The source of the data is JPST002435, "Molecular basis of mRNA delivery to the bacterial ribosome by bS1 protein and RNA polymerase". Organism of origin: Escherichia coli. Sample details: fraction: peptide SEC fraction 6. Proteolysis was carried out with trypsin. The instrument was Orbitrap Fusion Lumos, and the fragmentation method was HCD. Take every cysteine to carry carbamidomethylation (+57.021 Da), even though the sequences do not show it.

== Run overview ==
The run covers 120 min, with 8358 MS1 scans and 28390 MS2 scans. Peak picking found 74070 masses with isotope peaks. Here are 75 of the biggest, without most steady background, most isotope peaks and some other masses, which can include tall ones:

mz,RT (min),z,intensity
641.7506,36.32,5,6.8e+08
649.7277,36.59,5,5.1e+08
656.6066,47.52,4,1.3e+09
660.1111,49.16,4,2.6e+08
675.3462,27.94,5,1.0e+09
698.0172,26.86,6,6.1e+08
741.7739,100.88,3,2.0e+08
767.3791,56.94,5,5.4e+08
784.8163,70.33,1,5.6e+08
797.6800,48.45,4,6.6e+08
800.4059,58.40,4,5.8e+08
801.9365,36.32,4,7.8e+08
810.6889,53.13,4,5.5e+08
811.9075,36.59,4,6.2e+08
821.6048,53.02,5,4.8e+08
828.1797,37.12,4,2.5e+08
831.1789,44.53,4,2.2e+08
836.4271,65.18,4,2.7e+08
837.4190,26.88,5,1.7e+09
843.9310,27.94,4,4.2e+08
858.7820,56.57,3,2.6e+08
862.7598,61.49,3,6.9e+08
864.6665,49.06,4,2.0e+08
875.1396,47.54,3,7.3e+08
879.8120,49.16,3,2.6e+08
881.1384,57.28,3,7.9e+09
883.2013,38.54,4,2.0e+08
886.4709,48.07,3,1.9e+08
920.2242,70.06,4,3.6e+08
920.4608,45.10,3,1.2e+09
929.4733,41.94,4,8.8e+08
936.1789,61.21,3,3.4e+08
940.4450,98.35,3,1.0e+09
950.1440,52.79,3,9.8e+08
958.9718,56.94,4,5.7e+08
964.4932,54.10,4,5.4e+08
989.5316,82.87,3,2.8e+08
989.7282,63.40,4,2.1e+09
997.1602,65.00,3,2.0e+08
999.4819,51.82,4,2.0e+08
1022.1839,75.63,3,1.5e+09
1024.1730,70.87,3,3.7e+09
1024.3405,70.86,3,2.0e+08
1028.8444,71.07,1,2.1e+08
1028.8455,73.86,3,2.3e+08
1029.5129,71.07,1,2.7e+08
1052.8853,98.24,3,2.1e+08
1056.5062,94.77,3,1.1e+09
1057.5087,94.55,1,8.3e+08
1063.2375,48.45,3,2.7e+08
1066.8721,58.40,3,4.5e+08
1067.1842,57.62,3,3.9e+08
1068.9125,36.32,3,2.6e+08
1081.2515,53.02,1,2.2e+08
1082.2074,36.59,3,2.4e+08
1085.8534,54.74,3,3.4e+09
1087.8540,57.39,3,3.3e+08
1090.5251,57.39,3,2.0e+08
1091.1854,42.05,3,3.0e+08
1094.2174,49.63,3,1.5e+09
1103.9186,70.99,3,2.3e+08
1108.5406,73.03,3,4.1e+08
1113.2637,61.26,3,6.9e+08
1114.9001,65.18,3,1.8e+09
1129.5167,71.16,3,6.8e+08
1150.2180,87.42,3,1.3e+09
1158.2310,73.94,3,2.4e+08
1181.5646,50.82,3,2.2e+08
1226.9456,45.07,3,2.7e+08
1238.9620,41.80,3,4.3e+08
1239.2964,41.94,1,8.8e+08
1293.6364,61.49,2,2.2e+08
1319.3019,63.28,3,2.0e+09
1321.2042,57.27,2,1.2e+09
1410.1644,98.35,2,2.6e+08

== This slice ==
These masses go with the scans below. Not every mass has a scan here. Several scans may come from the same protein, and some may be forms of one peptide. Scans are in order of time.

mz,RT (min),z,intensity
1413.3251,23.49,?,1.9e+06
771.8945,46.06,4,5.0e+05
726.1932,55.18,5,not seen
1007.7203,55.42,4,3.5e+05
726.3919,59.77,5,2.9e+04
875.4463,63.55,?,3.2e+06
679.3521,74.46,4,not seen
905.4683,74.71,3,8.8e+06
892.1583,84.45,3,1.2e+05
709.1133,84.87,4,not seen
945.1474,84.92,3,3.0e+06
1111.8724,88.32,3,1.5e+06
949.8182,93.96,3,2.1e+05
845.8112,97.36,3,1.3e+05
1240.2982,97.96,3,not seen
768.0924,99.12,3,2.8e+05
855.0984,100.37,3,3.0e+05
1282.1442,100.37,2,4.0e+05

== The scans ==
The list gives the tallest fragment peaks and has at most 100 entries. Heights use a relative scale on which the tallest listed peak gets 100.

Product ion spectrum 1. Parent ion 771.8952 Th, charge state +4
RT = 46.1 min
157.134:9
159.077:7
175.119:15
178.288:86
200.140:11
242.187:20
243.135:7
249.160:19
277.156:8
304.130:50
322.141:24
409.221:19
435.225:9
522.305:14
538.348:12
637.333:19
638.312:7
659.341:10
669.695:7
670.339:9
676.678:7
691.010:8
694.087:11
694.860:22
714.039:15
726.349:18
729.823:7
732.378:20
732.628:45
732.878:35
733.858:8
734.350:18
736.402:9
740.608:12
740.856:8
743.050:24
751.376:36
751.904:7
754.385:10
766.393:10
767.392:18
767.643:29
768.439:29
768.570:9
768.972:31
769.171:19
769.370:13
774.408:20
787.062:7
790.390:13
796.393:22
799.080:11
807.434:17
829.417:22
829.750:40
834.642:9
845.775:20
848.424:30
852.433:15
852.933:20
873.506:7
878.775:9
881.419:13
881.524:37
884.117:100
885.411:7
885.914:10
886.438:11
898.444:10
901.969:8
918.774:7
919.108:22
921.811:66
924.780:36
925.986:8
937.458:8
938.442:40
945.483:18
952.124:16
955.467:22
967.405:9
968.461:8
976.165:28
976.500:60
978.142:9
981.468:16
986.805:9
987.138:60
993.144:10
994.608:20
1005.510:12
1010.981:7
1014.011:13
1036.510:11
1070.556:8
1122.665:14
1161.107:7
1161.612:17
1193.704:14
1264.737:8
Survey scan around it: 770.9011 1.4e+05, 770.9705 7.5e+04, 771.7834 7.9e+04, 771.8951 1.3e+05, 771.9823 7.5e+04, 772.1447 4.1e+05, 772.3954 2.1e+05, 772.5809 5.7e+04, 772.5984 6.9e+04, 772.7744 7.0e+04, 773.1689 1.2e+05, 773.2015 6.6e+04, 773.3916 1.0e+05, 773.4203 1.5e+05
Proposed sequence: ASYLDDVDTVRPDNMQAAQLLTEHLIR (0.99)
Assignments:
b2+	159.077
y1+	175.119
b3-H2O+	304.130
b3+	322.141
b4+	435.225
y4+	538.348
y25++++	732.378
y25++++ isotope	732.628
y25++++ 2nd isotope	732.878
precursor-H2O++++	767.392
precursor-NH3++++	767.643
y6+	768.439
y20+++	774.408
y21+++	807.434
y22+++	845.775
y7+	881.524
y23+++	884.117
y24+++	921.811
y25+++	976.165
y25+++ isotope	976.500
y8+	994.608
y9+	1122.665
y20++	1161.107
y20++ isotope	1161.612
y10+	1193.704
y11+	1264.737

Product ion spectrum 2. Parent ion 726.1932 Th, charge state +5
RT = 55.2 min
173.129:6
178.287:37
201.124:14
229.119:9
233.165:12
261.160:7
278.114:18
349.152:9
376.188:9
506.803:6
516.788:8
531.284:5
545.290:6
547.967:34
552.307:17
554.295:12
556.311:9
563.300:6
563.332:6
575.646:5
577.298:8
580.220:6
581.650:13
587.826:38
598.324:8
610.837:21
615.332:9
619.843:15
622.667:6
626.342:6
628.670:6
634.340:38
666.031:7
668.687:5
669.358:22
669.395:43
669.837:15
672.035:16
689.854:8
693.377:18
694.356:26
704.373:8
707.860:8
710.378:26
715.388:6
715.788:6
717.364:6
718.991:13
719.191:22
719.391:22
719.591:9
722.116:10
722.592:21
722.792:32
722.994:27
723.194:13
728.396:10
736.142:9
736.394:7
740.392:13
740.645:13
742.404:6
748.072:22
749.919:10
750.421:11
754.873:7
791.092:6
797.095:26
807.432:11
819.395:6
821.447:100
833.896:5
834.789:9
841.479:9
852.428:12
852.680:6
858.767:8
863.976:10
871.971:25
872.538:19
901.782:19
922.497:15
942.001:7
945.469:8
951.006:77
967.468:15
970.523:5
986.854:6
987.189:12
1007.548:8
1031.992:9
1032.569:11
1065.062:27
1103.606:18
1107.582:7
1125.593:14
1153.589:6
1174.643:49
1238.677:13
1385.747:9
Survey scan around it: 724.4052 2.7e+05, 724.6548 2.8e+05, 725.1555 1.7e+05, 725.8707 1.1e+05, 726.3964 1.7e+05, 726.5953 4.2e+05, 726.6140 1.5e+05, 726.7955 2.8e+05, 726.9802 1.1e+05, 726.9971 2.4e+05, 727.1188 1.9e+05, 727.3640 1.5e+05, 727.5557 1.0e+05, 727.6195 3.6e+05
Proposed sequence: KVAEQIPNGSTLFIDIGTTPEAVAHALLNHSNLR (0.90)
Assignments:
internal ID-CO	201.124
internal ID	229.119
internal LF-CO	233.165
internal LF	261.160
internal FID	376.188
y15+++	547.967
b11-H2O++	554.295
b5+	556.311
b11++	563.300
y16+++	581.650
y10++	587.826
b12-H2O++	610.837
y17+++	615.332
b12++	619.843
y5+	626.342
y18+++	634.340
b6+	669.395
y19+++	672.035
b13++	693.377
y20+++	710.378
precursor-H2O^5	722.592
precursor-NH3^5	722.792
precursor-NH3^5 isotope	722.994
precursor-NH3^5 2nd isotope	723.194
y21+++	748.072
b14++	749.919
b14++ isotope	750.421
y22+++	797.095
b15++	807.432
y15++	821.447
y23+++	834.789
b16++	863.976
y16++	871.971
y17++	922.497
y18-H2O++	942.001
y18++	951.006
y28+++	986.854
y28+++ isotope	987.189
y19++	1007.548
y20++	1065.062
b11-H2O+	1107.582
b11+	1125.593
y10+	1174.643
b12+	1238.677
b13+	1385.747

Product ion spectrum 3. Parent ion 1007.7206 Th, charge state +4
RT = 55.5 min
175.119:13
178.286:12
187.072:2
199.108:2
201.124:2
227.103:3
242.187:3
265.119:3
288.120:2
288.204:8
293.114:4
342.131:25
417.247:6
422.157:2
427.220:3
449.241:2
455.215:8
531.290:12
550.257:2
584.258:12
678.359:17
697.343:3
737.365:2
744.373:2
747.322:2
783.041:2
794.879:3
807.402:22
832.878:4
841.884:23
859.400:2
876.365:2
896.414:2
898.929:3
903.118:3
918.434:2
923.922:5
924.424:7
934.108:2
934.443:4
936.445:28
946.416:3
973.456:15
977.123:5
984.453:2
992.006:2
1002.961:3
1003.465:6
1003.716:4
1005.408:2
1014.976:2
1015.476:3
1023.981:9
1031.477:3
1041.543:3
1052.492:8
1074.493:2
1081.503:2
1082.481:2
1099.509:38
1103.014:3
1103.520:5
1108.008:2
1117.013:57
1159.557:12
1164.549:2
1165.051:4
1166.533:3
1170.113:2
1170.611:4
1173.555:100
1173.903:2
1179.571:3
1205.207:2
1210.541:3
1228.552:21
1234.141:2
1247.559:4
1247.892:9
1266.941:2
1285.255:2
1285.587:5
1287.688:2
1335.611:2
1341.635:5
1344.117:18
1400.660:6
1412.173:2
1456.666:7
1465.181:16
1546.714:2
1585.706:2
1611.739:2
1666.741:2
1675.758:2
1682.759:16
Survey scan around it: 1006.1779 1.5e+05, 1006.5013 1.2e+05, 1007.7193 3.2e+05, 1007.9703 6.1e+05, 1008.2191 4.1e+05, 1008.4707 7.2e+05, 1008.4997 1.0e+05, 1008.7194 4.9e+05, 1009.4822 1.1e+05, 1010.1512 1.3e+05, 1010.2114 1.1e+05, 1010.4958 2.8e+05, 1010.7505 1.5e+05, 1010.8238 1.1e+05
Proposed sequence: LLDMRDEEMALRDEEVTGELPEDLEYEEFNEIR (0.99)
Assignments:
y1+	175.119
internal GE	187.072
internal PE-CO	199.108
internal VT	201.124
internal PE	227.103
internal EY-CO	265.119
internal TGE	288.120
y2+	288.204
internal EY	293.114
internal PED	342.131
y3+	417.247
internal EYE	422.157
internal LPED	455.215
y4+	531.290
y8++	550.257
internal PEDLE	584.258
y5+	678.359
b12++	737.365
b6+	744.373
internal PEDLEY	747.322
b13++	794.879
y6+	807.402
y13-H2O++	832.878
y13++	841.884
b14++	859.400
b23+++	896.414
y7-H2O+	918.434
b15++	923.922
b15++ isotope	924.424
b24+++	934.108
b24+++ isotope	934.443
y7+	936.445
b16++	973.456
b25+++	977.123
b8-H2O+	984.453
precursor-NH3++++	1003.465
precursor-NH3++++ isotope	1003.716
b17-H2O++	1014.976
b17-NH3++	1015.476
b17++	1023.981
b26+++	1031.477
b18++	1052.492
b27+++	1074.493
y8-H2O+	1081.503
y8-NH3+	1082.481
y8+	1099.509
b19-H2O++	1108.008
b19++	1117.013
b20-H2O++	1164.549
b20-NH3++	1165.051
b29+++	1166.533
b20++	1173.555
y9-H2O+	1210.541
y9+	1228.552
b31+++	1247.559
b31+++ isotope	1247.892
b32+++	1285.255
b32+++ isotope	1285.587
b23-NH3++	1335.611
y10+	1341.635
b23++	1344.117
b24++	1400.660
y11+	1456.666
b25++	1465.181
b26++	1546.714
y12+	1585.706
b28-H2O++	1666.741
b28++	1675.758
y13+	1682.759

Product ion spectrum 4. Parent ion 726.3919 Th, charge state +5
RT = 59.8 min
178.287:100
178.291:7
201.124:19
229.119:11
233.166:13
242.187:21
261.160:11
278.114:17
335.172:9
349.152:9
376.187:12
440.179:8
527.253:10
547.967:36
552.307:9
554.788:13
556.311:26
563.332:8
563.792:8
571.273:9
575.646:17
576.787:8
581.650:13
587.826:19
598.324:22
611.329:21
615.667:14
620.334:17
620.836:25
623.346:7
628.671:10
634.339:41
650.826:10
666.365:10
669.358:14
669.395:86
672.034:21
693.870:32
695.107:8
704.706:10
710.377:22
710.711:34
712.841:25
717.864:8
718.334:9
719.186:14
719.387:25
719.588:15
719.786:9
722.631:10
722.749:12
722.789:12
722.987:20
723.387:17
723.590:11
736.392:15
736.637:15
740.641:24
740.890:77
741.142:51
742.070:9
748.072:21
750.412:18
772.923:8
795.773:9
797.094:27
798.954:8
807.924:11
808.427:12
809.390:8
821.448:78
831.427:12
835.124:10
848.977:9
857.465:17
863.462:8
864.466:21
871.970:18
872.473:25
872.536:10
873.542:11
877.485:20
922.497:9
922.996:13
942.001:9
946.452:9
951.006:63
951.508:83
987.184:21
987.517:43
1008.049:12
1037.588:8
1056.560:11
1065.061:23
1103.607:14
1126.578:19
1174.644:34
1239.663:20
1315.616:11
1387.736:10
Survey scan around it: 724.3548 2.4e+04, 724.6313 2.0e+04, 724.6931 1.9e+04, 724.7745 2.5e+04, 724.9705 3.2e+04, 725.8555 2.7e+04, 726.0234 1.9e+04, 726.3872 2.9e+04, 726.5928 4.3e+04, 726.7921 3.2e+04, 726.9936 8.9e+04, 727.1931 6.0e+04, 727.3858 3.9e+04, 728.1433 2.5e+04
Against scan 2, this peptide measures about 0.99 Da heavier. Recurring here: scan 2's y17++, y18++, y18+++, y19+++, y20++, y20+++, y21+++ and y22+++. Moved by the same mass, divided by the ion's charge: that scan's b11+ to 1126.578, b11++ to 563.792, b12+ to 1239.663, b12++ to 620.334, b13++ to 693.870.
Proposed sequence: KVAEQIPN[Deamidated]GSTLFIDIGTTPEAVAHALLNHSNLR (0.80); or another sequence or form (0.20)
Assignments:
internal ID-CO	201.124
internal ID	229.119
internal LF-CO	233.166
internal LF	261.160
internal FID	376.187
y15+++	547.967
b11-H2O++	554.788
b5+	556.311
b11++	563.792
internal PN[Deamidated]GSTL	571.273
y16+++	581.650
y10++	587.826
b12-H2O++	611.329
b12++	620.334
b12++ isotope	620.836
y11++	623.346
y18+++	634.339
b6+	669.395
y19+++	672.034
b13++	693.870
y20+++	710.377
y20+++ isotope	710.711
precursor-H2O^5	722.789
precursor-NH3^5	722.987
y21+++	748.072
b14++	750.412
y14++	772.923
y22+++	797.094
b15++	807.924
b15++ isotope	808.427
y15++	821.448
b8-H2O+	863.462
b16++	864.466
y16++	871.970
y16++ isotope	872.473
y17++	922.497
y17++ isotope	922.996
y18-H2O++	942.001
y18++	951.006
y18++ isotope	951.508
y28+++	987.184
y28+++ isotope	987.517
y9+	1037.588
y20++	1065.061
b11+	1126.578
y10+	1174.644
b12+	1239.663

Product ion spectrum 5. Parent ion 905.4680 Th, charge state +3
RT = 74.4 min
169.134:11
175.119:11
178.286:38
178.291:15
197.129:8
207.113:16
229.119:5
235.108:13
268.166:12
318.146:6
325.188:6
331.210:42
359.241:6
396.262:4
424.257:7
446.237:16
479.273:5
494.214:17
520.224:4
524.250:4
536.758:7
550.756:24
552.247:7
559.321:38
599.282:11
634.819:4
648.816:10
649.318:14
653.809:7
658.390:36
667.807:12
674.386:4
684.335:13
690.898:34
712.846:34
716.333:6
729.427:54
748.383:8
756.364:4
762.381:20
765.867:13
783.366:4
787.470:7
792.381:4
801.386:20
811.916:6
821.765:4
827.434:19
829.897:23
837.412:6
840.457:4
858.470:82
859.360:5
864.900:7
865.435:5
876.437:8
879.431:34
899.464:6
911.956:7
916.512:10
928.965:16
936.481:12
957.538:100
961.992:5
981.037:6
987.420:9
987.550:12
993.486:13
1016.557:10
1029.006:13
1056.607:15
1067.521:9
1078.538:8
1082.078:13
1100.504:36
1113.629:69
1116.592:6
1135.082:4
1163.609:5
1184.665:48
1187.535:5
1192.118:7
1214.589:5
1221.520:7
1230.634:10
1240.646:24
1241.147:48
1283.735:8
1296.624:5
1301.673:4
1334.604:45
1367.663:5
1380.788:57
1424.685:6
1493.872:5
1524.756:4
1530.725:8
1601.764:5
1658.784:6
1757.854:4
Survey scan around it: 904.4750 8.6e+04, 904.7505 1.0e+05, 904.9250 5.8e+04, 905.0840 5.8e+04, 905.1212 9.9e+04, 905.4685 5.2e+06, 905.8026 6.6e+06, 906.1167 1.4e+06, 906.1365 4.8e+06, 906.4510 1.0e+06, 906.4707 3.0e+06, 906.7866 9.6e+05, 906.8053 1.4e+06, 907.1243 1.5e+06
Proposed sequence: FSPGYMAMAHQLPVAGVVEAVIDGVR (0.99)
Assignments:
internal PV-CO	169.134
y1+	175.119
internal PV	197.129
a2+	207.113
internal VE	229.119
b2+	235.108
internal PVA	268.166
internal PGY	318.146
internal PVAG	325.188
y3+	331.210
internal PVAGV	424.257
y4+	446.237
y9++	479.273
internal PGYMA	520.224
a5+	524.250
b5+	552.247
y5+	559.321
y6+	658.390
b12++	667.807
y14++	690.898
b13++	716.333
y7+	729.427
b14++	765.867
b15-H2O++	792.381
b15++	801.386
y24+++	827.434
b16++	829.897
y8-H2O+	840.457
y8+	858.470
b17++	879.431
precursor-H2O+++	899.464
b18++	928.965
y9+	957.538
y19++	981.037
b19++	993.486
y20++	1016.557
b20++	1029.006
y10+	1056.607
b21++	1078.538
y21++	1082.078
y11+	1113.629
b22++	1135.082
y22++	1163.609
y12+	1184.665
y23++	1192.118
b11+	1221.520
y24++	1240.646
y24++ isotope	1241.147
y13+	1283.735
b12+	1334.604
y14+	1380.788
y15+	1493.872
b14+	1530.725
b15+	1601.764
b16+	1658.784
b17+	1757.854

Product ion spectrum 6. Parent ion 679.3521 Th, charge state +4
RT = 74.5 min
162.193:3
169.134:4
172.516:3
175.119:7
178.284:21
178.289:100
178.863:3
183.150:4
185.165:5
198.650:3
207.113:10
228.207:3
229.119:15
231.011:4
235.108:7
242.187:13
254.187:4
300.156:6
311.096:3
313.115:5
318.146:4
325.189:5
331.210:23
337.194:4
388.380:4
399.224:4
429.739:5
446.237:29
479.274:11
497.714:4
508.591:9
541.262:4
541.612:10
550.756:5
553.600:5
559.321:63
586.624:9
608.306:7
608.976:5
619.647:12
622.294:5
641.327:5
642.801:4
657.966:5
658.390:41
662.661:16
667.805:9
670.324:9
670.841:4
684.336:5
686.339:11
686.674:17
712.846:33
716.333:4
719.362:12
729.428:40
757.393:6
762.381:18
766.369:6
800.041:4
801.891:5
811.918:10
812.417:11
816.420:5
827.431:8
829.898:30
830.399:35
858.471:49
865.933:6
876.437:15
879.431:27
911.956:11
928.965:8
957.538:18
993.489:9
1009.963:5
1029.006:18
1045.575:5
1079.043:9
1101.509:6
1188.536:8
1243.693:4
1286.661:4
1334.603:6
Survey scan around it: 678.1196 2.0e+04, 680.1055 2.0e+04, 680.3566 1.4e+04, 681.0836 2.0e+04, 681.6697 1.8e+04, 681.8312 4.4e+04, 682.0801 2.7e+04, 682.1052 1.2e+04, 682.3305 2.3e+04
The same neutral mass as scan 5, at another charge and at about the same time. The peaks in common include that scan's y4+, y5+, y6+, y7+, y8+, y9+, y9++ and y24+++.
Proposed sequence: FSPGYMAMAHQLPVAGVVEAVIDGVR (0.90)
Assignments:
y1+	175.119
a2+	207.113
internal VE	229.119
b2+	235.108
internal VEA	300.156
internal PGY	318.146
internal PVAG	325.189
y3+	331.210
internal VVEA	399.224
y8++	429.739
y4+	446.237
y9++	479.274
y5+	559.321
y6+	658.390
b12++	667.805
b13++	716.333
y7+	729.428
y24+++	827.431
b16++	829.898
b16++ isotope	830.399
y8+	858.471
b17++	879.431
b18++	928.965
y9+	957.538
b19++	993.489
b20++	1029.006
b12+	1334.603

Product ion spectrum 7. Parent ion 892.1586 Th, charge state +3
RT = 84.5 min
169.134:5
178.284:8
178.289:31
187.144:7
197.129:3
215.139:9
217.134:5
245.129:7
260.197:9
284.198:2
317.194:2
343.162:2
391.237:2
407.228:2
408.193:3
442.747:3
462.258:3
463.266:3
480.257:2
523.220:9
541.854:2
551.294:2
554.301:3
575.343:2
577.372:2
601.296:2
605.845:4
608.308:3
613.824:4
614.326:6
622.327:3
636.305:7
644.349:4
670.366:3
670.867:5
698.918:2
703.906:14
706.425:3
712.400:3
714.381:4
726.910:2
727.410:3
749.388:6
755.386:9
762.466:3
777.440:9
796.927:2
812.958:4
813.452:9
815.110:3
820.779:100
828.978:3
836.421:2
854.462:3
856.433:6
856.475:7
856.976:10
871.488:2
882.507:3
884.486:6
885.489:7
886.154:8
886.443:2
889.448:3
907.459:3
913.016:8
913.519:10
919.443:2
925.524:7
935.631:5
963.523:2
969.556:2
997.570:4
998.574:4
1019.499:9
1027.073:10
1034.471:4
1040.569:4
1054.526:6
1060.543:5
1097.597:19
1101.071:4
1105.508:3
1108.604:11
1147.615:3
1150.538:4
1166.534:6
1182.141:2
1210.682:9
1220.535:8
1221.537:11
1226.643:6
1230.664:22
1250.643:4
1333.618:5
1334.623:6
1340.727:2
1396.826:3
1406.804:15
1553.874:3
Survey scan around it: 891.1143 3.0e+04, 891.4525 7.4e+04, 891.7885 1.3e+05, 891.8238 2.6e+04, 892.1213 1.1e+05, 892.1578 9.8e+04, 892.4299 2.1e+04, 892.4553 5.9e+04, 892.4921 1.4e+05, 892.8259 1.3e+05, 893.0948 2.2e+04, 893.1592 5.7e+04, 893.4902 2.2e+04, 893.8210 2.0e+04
Proposed sequence: LTPFYDIISAFPVLGGTGIHISDLK (0.99)
Assignments:
a2+	187.144
b2-H2O+	197.129
b2+	215.139
y2+	260.197
a3+	284.198
internal PFY	408.193
y4+	462.258
internal PFYD	523.220
y5+	575.343
y12++	605.845
b5+	622.327
internal PFYDI	636.305
y14++	703.906
y6+	712.400
internal PFYDII	749.388
y15++	777.440
y16++	812.958
y23+++	820.779
y24+++	854.462
y17++	856.475
y17++ isotope	856.976
y8+	882.507
precursor-H2O+++	886.154
y18++	913.016
y18++ isotope	913.519
b8+	963.523
y19++	969.556
y20++	1027.073
y10+	1040.569
y11+	1097.597
y21++	1108.604
y22++	1182.141
y12+	1210.682
y23++	1230.664
b11-H2O+	1250.643
y14+	1406.804
y15+	1553.874
Looks chimeric with: ILGLKPTVIFADQIM[Oxidation]YTGFAYAAR [z=3] - y3+ 317.194, y4+ 480.257, y5+ 551.294, y7+ 755.386, y8+ 856.433, b9+ 935.631, y9+ 1019.499, y10+ 1166.534, b13+ 1396.826

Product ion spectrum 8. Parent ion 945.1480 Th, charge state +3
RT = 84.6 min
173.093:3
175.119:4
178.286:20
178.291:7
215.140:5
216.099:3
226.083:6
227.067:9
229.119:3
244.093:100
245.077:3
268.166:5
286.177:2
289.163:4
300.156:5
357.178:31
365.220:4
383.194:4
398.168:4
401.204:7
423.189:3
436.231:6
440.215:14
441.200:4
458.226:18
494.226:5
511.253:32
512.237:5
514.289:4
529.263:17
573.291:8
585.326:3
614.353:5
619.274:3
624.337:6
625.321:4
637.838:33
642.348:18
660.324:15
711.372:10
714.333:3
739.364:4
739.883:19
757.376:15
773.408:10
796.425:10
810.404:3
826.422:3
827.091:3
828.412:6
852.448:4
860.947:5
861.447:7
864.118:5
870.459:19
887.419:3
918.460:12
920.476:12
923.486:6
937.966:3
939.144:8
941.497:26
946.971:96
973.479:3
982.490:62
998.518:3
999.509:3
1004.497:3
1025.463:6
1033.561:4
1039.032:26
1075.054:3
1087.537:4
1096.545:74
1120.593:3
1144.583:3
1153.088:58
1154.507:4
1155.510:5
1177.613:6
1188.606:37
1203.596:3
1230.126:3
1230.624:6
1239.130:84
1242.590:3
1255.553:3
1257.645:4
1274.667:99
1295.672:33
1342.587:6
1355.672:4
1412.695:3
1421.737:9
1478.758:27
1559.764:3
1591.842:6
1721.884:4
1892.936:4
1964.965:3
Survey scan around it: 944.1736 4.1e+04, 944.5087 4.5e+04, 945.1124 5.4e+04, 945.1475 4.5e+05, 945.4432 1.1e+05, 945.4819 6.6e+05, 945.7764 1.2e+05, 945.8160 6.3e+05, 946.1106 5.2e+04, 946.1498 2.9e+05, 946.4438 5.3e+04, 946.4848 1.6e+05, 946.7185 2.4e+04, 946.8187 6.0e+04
Proposed sequence: DQITALDLAGDELGFPGSLFLSHFNR (0.99)
Assignments:
internal TA	173.093
y1+	175.119
internal IT	215.140
a2+	216.099
b2-H2O+	226.083
b2-NH3+	227.067
internal LD	229.119
b2+	244.093
internal DE	245.077
internal ITA-H2O	268.166
internal ITA	286.177
y2+	289.163
internal ALD	300.156
b3+	357.178
internal TALD	401.204
y3+	436.231
b4-H2O+	440.215
b4-NH3+	441.200
b4+	458.226
b5-H2O+	511.253
b5-NH3+	512.237
b5+	529.263
y4+	573.291
a6+	614.353
b6-H2O+	624.337
b6-NH3+	625.321
y11++	637.838
b6+	642.348
y5+	660.324
y12++	711.372
b7-H2O+	739.364
y13++	739.883
b7+	757.376
y6+	773.408
y14++	796.425
y23+++	826.422
b8-H2O+	852.448
y15++	860.947
y15++ isotope	861.447
y24+++	864.118
b8+	870.459
y16++	918.460
y7+	920.476
b9-H2O+	923.486
y17-H2O++	937.966
precursor-H2O+++	939.144
b9+	941.497
y17++	946.971
y18-H2O++	973.479
y18++	982.490
b10+	998.518
y8+	1033.561
y19++	1039.032
y20-H2O++	1087.537
y20++	1096.545
y9+	1120.593
y21-NH3++	1144.583
y21++	1153.088
y10+	1177.613
y22++	1188.606
y23-H2O++	1230.126
y23-NH3++	1230.624
y23++	1239.130
b12+	1242.590
y11-NH3+	1257.645
y11+	1274.667
y24++	1295.672
b13+	1355.672
b14+	1412.695
y12+	1421.737
y13+	1478.758
b15+	1559.764
y14+	1591.842
y17+	1892.936

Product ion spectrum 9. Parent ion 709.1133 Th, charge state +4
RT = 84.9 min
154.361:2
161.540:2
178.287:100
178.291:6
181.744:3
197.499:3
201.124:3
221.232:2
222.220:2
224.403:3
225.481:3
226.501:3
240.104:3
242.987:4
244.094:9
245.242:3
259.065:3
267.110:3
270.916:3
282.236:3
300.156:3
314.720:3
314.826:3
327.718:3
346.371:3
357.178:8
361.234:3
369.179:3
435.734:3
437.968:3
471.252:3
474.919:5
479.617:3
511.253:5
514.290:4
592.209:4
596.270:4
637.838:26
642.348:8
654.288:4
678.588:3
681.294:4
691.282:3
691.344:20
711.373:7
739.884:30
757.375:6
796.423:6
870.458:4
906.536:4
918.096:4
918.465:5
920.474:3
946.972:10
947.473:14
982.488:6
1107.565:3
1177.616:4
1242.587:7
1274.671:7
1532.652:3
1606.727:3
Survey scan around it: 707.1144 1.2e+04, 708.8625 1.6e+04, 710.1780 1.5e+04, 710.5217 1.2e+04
The same neutral mass as scan 8, at another charge and at about the same time. Shared peaks include that scan's y11+, y11++, y12++, y13++, y14++, y16++, y17++ and y18++.
Proposed sequence: DQITALDLAGDELGFPGSLFLSHFNR (0.99)
Assignments:
b2+	244.094
internal ALD	300.156
b3+	357.178
b5-H2O+	511.253
y11++	637.838
b6+	642.348
y12++	711.373
y13++	739.884
b7+	757.375
y14++	796.423
b8+	870.458
y16++	918.465
y7+	920.474
y17++	946.972
y17++ isotope	947.473
y18++	982.488
y10+	1177.616
b12+	1242.587
y11+	1274.671

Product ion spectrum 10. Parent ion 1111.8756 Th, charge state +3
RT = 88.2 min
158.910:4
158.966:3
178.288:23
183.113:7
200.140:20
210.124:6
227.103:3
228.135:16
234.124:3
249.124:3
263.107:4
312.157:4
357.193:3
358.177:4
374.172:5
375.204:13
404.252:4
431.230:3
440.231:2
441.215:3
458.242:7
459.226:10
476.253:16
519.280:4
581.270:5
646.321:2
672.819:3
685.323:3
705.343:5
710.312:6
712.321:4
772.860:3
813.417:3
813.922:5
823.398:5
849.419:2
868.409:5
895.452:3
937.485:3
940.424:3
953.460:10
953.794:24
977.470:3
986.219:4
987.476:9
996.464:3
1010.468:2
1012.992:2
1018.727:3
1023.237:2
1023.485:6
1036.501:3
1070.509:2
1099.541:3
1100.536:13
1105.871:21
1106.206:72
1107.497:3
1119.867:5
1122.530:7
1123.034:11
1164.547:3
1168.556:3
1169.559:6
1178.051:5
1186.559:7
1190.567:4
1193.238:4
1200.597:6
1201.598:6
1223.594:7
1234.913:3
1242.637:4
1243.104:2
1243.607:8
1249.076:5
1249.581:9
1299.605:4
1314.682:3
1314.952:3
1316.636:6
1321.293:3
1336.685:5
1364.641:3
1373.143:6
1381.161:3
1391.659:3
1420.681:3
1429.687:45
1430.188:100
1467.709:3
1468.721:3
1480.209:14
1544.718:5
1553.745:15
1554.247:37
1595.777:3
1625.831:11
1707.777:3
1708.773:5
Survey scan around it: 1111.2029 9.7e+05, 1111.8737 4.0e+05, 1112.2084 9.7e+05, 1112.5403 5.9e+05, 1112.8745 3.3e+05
Proposed sequence: QVFTPEFLQGYADELQMLVQQYADDKEK (0.99)
Assignments:
a2+	200.140
b2-H2O+	210.124
internal PE	227.103
b2+	228.135
internal FT	249.124
b3-H2O+	357.193
b3-NH3+	358.177
internal PEF	374.172
b3+	375.204
y3+	404.252
b4-H2O+	458.242
b4-NH3+	459.226
b4+	476.253
y4+	519.280
b6-NH3+	685.323
y6+	705.343
b7+	849.419
y7+	868.409
y8+	996.464
precursor-H2O+++	1105.871
precursor-NH3+++	1106.206
y9-NH3+	1107.497
y19++	1122.530
y19++ isotope	1123.034
y20-NH3++	1178.051
y20++	1186.559
y10+	1223.594
y21++	1243.104
y22++	1316.636
y11+	1336.685
y23++	1381.161
y24-H2O++	1420.681
y24++	1429.687
y24++ isotope	1430.188
y12+	1467.709
y12+ isotope	1468.721
y25++	1480.209
y26++	1553.745
y26++ isotope	1554.247
y13+	1595.777

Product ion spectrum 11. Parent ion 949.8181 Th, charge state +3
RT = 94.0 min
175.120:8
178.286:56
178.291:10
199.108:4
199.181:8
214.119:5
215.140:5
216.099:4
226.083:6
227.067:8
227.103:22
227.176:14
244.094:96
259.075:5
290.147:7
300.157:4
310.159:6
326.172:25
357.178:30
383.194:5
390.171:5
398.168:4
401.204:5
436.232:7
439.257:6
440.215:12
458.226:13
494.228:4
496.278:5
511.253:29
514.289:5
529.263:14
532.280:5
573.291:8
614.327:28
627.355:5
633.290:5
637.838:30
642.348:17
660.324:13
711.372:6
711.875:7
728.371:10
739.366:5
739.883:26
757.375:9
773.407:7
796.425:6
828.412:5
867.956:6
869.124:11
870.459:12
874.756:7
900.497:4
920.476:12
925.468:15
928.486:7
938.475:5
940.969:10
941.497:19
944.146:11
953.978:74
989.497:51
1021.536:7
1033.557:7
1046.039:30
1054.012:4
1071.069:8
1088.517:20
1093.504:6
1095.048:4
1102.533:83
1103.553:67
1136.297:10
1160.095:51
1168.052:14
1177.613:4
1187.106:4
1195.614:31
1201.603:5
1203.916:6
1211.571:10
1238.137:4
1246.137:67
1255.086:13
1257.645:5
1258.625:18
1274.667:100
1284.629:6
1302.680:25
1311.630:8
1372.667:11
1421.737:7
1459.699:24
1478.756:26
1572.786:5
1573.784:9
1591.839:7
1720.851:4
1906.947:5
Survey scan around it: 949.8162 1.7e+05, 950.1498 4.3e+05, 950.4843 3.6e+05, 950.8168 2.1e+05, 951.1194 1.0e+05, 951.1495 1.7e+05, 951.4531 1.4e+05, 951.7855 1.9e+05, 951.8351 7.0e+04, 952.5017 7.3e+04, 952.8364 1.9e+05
Against scan 9, this peptide measures about 14.01 Da heavier. Recurring here: scan 9's b8+, y7+, y10+, y11+, y11++, y12++, y13++ and y14++. Moved by the same mass, divided by the ion's charge: that scan's y16++ to 925.468, y17++ to 953.978, y18++ to 989.497.
Proposed sequence: DQITALDLAGDE[Methyl]LGFPGSLFLSHFNR (0.85); or another sequence or form (0.15)
Assignments:
y1+	175.120
internal IT	215.140
a2+	216.099
b2-H2O+	226.083
b2-NH3+	227.067
b2+	244.094
internal ALD	300.157
b3+	357.178
internal TALD	401.204
y3+	436.232
b4-H2O+	440.215
b4+	458.226
b5-H2O+	511.253
b5+	529.263
y4+	573.291
y11++	637.838
b6+	642.348
y5+	660.324
y12++	711.372
y12++ isotope	711.875
b7-H2O+	739.366
y13++	739.883
b7+	757.375
y6+	773.407
y14++	796.425
y15++	867.956
b8+	870.459
y7+	920.476
y16++	925.468
b9+	941.497
precursor-NH3+++	944.146
y17++	953.978
y18++	989.497
y8+	1033.557
y19++	1046.039
y20-NH3++	1095.048
y20++	1103.553
y21++	1160.095
y10+	1177.613
y22-NH3++	1187.106
y22++	1195.614
y23++	1246.137
y11-NH3+	1257.645
y11+	1274.667
y24++	1302.680
y12+	1421.737
y13+	1478.756
b15+	1573.784
y14+	1591.839
y17+	1906.947

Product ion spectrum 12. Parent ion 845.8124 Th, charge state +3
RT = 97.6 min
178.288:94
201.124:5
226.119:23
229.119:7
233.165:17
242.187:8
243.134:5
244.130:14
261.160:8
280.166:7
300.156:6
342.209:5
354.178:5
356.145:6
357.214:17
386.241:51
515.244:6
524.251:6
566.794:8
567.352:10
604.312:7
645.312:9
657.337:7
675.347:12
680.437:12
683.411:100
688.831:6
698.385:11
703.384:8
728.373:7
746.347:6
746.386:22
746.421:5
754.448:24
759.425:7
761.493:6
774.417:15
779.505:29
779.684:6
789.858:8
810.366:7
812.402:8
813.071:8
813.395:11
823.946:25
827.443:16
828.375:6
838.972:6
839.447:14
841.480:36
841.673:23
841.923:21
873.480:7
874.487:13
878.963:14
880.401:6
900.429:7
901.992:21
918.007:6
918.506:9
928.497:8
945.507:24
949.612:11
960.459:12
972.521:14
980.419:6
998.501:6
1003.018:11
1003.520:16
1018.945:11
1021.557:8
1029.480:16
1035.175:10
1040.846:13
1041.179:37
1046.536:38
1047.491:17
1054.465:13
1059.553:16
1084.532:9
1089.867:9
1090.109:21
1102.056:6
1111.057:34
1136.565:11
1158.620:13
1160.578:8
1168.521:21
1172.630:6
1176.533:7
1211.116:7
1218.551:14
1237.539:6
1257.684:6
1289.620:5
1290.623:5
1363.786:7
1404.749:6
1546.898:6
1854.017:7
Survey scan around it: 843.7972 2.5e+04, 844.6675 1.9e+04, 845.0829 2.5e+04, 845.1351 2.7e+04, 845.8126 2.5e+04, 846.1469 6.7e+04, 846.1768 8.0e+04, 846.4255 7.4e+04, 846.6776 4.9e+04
Proposed sequence: GSVLPLLVGLGLDELSMSAPSIPAAK (0.99)
Assignments:
y2-NH3+	201.124
b3-H2O+	226.119
b3+	244.130
y7++	342.209
b4+	357.214
y4+	386.241
b6+	567.352
b7+	680.437
y7+	683.411
y8+	754.448
b8-H2O+	761.493
b8+	779.505
y9+	841.480
y18++	878.963
y19++	928.497
b10+	949.612
y10+	972.521
y11+	1059.553
y22++	1090.109
y12+	1172.630
b14+	1363.786

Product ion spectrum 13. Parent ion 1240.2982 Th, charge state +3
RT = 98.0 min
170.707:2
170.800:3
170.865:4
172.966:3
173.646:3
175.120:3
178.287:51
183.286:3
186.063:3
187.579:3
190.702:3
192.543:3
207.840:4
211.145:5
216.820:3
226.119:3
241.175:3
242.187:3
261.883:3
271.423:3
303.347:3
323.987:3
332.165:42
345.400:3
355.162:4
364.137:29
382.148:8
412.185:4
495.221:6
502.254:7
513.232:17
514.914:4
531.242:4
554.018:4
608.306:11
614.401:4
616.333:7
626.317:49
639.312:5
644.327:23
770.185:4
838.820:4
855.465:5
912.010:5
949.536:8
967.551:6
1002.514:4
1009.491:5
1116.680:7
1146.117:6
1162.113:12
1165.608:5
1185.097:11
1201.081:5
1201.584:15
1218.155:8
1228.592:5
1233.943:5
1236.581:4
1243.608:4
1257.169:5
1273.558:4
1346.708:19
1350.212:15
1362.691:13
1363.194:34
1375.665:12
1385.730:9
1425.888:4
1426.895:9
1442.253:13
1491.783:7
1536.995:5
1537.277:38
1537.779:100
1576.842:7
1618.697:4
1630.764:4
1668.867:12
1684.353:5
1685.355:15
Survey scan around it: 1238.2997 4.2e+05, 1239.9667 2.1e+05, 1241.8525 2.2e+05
Proposed sequence: NGMDM[Oxidation]GIVNAGQLAIYDDLPAELRDAVEDVILNR with an M+2 precursor (0.35); or NGM[Oxidation]DMGIVNAGQLAIYDDLPAELRDAVEDVILNR with an M+2 precursor (0.20); or another sequence or form (0.45)
Positional isomers that this scan does not fully resolve.
Assignments under the best match:
y1+	175.120
y5+	614.401
y15++	855.465
y16++	912.010
precursor-NH3+++	1233.943
y22++	1257.169
y26++	1442.253
y27++	1491.783
y29++	1576.842

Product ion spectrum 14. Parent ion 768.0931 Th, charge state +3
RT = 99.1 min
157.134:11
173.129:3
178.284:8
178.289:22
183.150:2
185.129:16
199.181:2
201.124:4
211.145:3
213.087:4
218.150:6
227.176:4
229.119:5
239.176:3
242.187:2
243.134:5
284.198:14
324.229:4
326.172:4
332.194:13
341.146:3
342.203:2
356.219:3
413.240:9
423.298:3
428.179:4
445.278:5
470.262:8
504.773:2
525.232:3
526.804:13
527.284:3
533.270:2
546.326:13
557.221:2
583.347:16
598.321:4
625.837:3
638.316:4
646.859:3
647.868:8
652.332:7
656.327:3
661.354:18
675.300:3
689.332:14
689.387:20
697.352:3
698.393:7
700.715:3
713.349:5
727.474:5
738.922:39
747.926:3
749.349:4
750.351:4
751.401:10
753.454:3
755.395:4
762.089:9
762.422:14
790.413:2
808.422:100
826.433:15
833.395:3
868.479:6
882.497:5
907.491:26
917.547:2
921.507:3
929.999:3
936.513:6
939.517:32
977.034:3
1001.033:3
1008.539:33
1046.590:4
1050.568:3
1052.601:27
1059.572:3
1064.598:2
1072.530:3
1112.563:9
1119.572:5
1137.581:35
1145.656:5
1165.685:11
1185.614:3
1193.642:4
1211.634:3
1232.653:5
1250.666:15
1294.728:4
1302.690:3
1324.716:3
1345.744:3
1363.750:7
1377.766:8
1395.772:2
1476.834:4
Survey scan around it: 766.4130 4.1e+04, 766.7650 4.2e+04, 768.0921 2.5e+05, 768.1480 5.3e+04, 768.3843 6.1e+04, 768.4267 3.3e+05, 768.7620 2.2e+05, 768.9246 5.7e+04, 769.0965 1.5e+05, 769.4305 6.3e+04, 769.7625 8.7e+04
Proposed sequence: ALVEGGADLILIETVFDTLNAK (0.99)
Assignments:
a2+	157.134
b2+	185.129
internal LI-CO	199.181
y2-NH3+	201.124
y2+	218.150
internal LI	227.176
internal VE	229.119
internal IE	243.134
b3+	284.198
y3+	332.194
internal LVE	342.203
internal LIE	356.219
b4+	413.240
y4+	445.278
b5+	470.262
y9++	504.773
b6+	527.284
y5+	546.326
b7+	598.321
y11++	625.837
y6+	661.354
b8+	713.349
y13++	738.922
precursor-H2O+++	762.089
precursor-NH3+++	762.422
y7-H2O+	790.413
y7+	808.422
b9+	826.433
y8+	907.491
b10-H2O+	921.507
y18-H2O++	936.513
b10+	939.517
y19-H2O++	1001.033
y9+	1008.539
y20-H2O++	1050.568
b11+	1052.601
y20++	1059.572
y10-H2O+	1119.572
y10+	1137.581
b12+	1165.685
y11-H2O+	1232.653
y11+	1250.666
b13+	1294.728
y12-H2O+	1345.744
y12+	1363.750
b14-H2O+	1377.766
b14+	1395.772
y13+	1476.834

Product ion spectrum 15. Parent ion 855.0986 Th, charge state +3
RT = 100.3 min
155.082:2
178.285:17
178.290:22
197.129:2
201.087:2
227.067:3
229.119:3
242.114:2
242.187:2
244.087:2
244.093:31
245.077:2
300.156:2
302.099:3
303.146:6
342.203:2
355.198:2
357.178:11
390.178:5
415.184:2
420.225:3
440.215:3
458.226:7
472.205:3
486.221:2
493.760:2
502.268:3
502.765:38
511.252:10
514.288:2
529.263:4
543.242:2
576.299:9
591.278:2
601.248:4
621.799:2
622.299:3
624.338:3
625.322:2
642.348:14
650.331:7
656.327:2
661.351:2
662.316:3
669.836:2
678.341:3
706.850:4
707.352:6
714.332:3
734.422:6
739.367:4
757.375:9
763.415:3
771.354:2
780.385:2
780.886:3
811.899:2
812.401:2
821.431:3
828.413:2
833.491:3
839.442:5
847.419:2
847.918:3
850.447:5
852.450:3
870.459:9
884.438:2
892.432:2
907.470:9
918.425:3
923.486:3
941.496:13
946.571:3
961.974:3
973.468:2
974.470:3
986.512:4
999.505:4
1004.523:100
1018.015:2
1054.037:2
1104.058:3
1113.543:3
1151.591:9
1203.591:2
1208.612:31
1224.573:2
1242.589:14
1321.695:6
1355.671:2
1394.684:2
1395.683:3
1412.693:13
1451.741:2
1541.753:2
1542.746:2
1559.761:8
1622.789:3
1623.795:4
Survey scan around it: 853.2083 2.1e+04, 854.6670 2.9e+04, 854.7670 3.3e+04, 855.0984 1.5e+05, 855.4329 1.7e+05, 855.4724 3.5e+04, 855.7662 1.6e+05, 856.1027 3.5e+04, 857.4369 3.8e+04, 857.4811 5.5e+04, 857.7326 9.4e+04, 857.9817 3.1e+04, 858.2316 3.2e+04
Compared with scan 8, this peptide measures about 270.15 Da lighter. Recurring here: that scan's b6+, b7+, b8+, b9+, b12+, b13+, b14+ and b15+. Moved by the same mass: that scan's y4+ to 303.146 (y2+ here), y5+ to 390.178 (y3+ here), y7+ to 650.331 (y5+ here), y8+ to 763.415 (y6+ here), y9+ to 850.447 (y7+ here).
Proposed sequence: DQITALDLAGDELGFPGSLFLSHF (0.99)
Assignments:
internal PG	155.082
b2-NH3+	227.067
internal LD	229.119
internal PGS	242.114
b2+	244.093
internal DE	245.077
internal ALD	300.156
internal GDE	302.099
y2+	303.146
internal LDL	342.203
internal PGSL	355.198
b3+	357.178
y3+	390.178
internal GDEL	415.184
b4-H2O+	440.215
b4+	458.226
y9-H2O++	493.760
internal PGSLF	502.268
y9++	502.765
b5-H2O+	511.252
b5+	529.263
y10++	576.299
b6-H2O+	624.338
b6-NH3+	625.322
b6+	642.348
y5+	650.331
y12++	661.351
b7-H2O+	739.367
b7+	757.375
y6+	763.415
y15++	811.899
y15++ isotope	812.401
y16++	847.419
y16++ isotope	847.918
y7+	850.447
b8-H2O+	852.450
b8+	870.459
y8+	907.470
b9-H2O+	923.486
b9+	941.496
y9-H2O+	986.512
y9+	1004.523
y19++	1018.015
y21++	1104.058
b11+	1113.543
y10+	1151.591
y11+	1208.612
b12-H2O+	1224.573
b12+	1242.589
y12+	1321.695
b13+	1355.671
b14-H2O+	1394.684
b14-H2O+ isotope	1395.683
b14+	1412.693
b15-H2O+	1541.753
b15-NH3+	1542.746
b15+	1559.761
y15+	1622.789
y15+ isotope	1623.795

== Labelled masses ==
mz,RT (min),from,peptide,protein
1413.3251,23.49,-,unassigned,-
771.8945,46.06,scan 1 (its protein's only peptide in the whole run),ASYLDDVDTVRPDNMQAAQLLTEHLIR,malI (rests on one peptide)
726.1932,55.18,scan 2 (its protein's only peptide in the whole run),KVAEQIPNGSTLFIDIGTTPEAVAHALLNHSNLR,glpR (rests on one peptide)
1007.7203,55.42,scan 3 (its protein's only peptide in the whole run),LLDMRDEEMALRDEEVTGELPEDLEYEEFNEIR,mukF (rests on one peptide)
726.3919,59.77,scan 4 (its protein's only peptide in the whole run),KVAEQIPN[Deamidated]GSTLFIDIGTTPEAVAHALLNHSNLR (uncertain),"glpR, if the peptide is right (rests on one peptide)"
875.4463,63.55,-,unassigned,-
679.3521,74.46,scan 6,FSPGYMAMAHQLPVAGVVEAVIDGVR,add
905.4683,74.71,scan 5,FSPGYMAMAHQLPVAGVVEAVIDGVR,add
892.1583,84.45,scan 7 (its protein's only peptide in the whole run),LTPFYDIISAFPVLGGTGIHISDLK,hipA (rests on one peptide)
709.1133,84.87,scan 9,DQITALDLAGDELGFPGSLFLSHFNR,add
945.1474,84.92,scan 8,DQITALDLAGDELGFPGSLFLSHFNR,add
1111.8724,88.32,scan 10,QVFTPEFLQGYADELQMLVQQYADDKEK,sbcB
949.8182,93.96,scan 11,DQITALDLAGDE[Methyl]LGFPGSLFLSHFNR,add
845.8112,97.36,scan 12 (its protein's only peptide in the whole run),GSVLPLLVGLGLDELSMSAPSIPAAK,ptsA (rests on one peptide)
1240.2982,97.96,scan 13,NGMDM[Oxidation]GIVNAGQLAIYDDLPAELRDAVEDVILNR with an M+2 precursor (only a guess),"metH, if the peptide is right"
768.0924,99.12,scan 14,ALVEGGADLILIETVFDTLNAK,metH
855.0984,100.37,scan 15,DQITALDLAGDELGFPGSLFLSHF,add
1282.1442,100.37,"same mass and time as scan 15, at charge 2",DQITALDLAGDELGFPGSLFLSHF,add

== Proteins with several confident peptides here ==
- Scans 5, 6, 8, 9, 11 and 15: 3 peptides of Adenosine deaminase (add, P22333). These scans cover residues 99-124 and 161-186 of its 333 residues.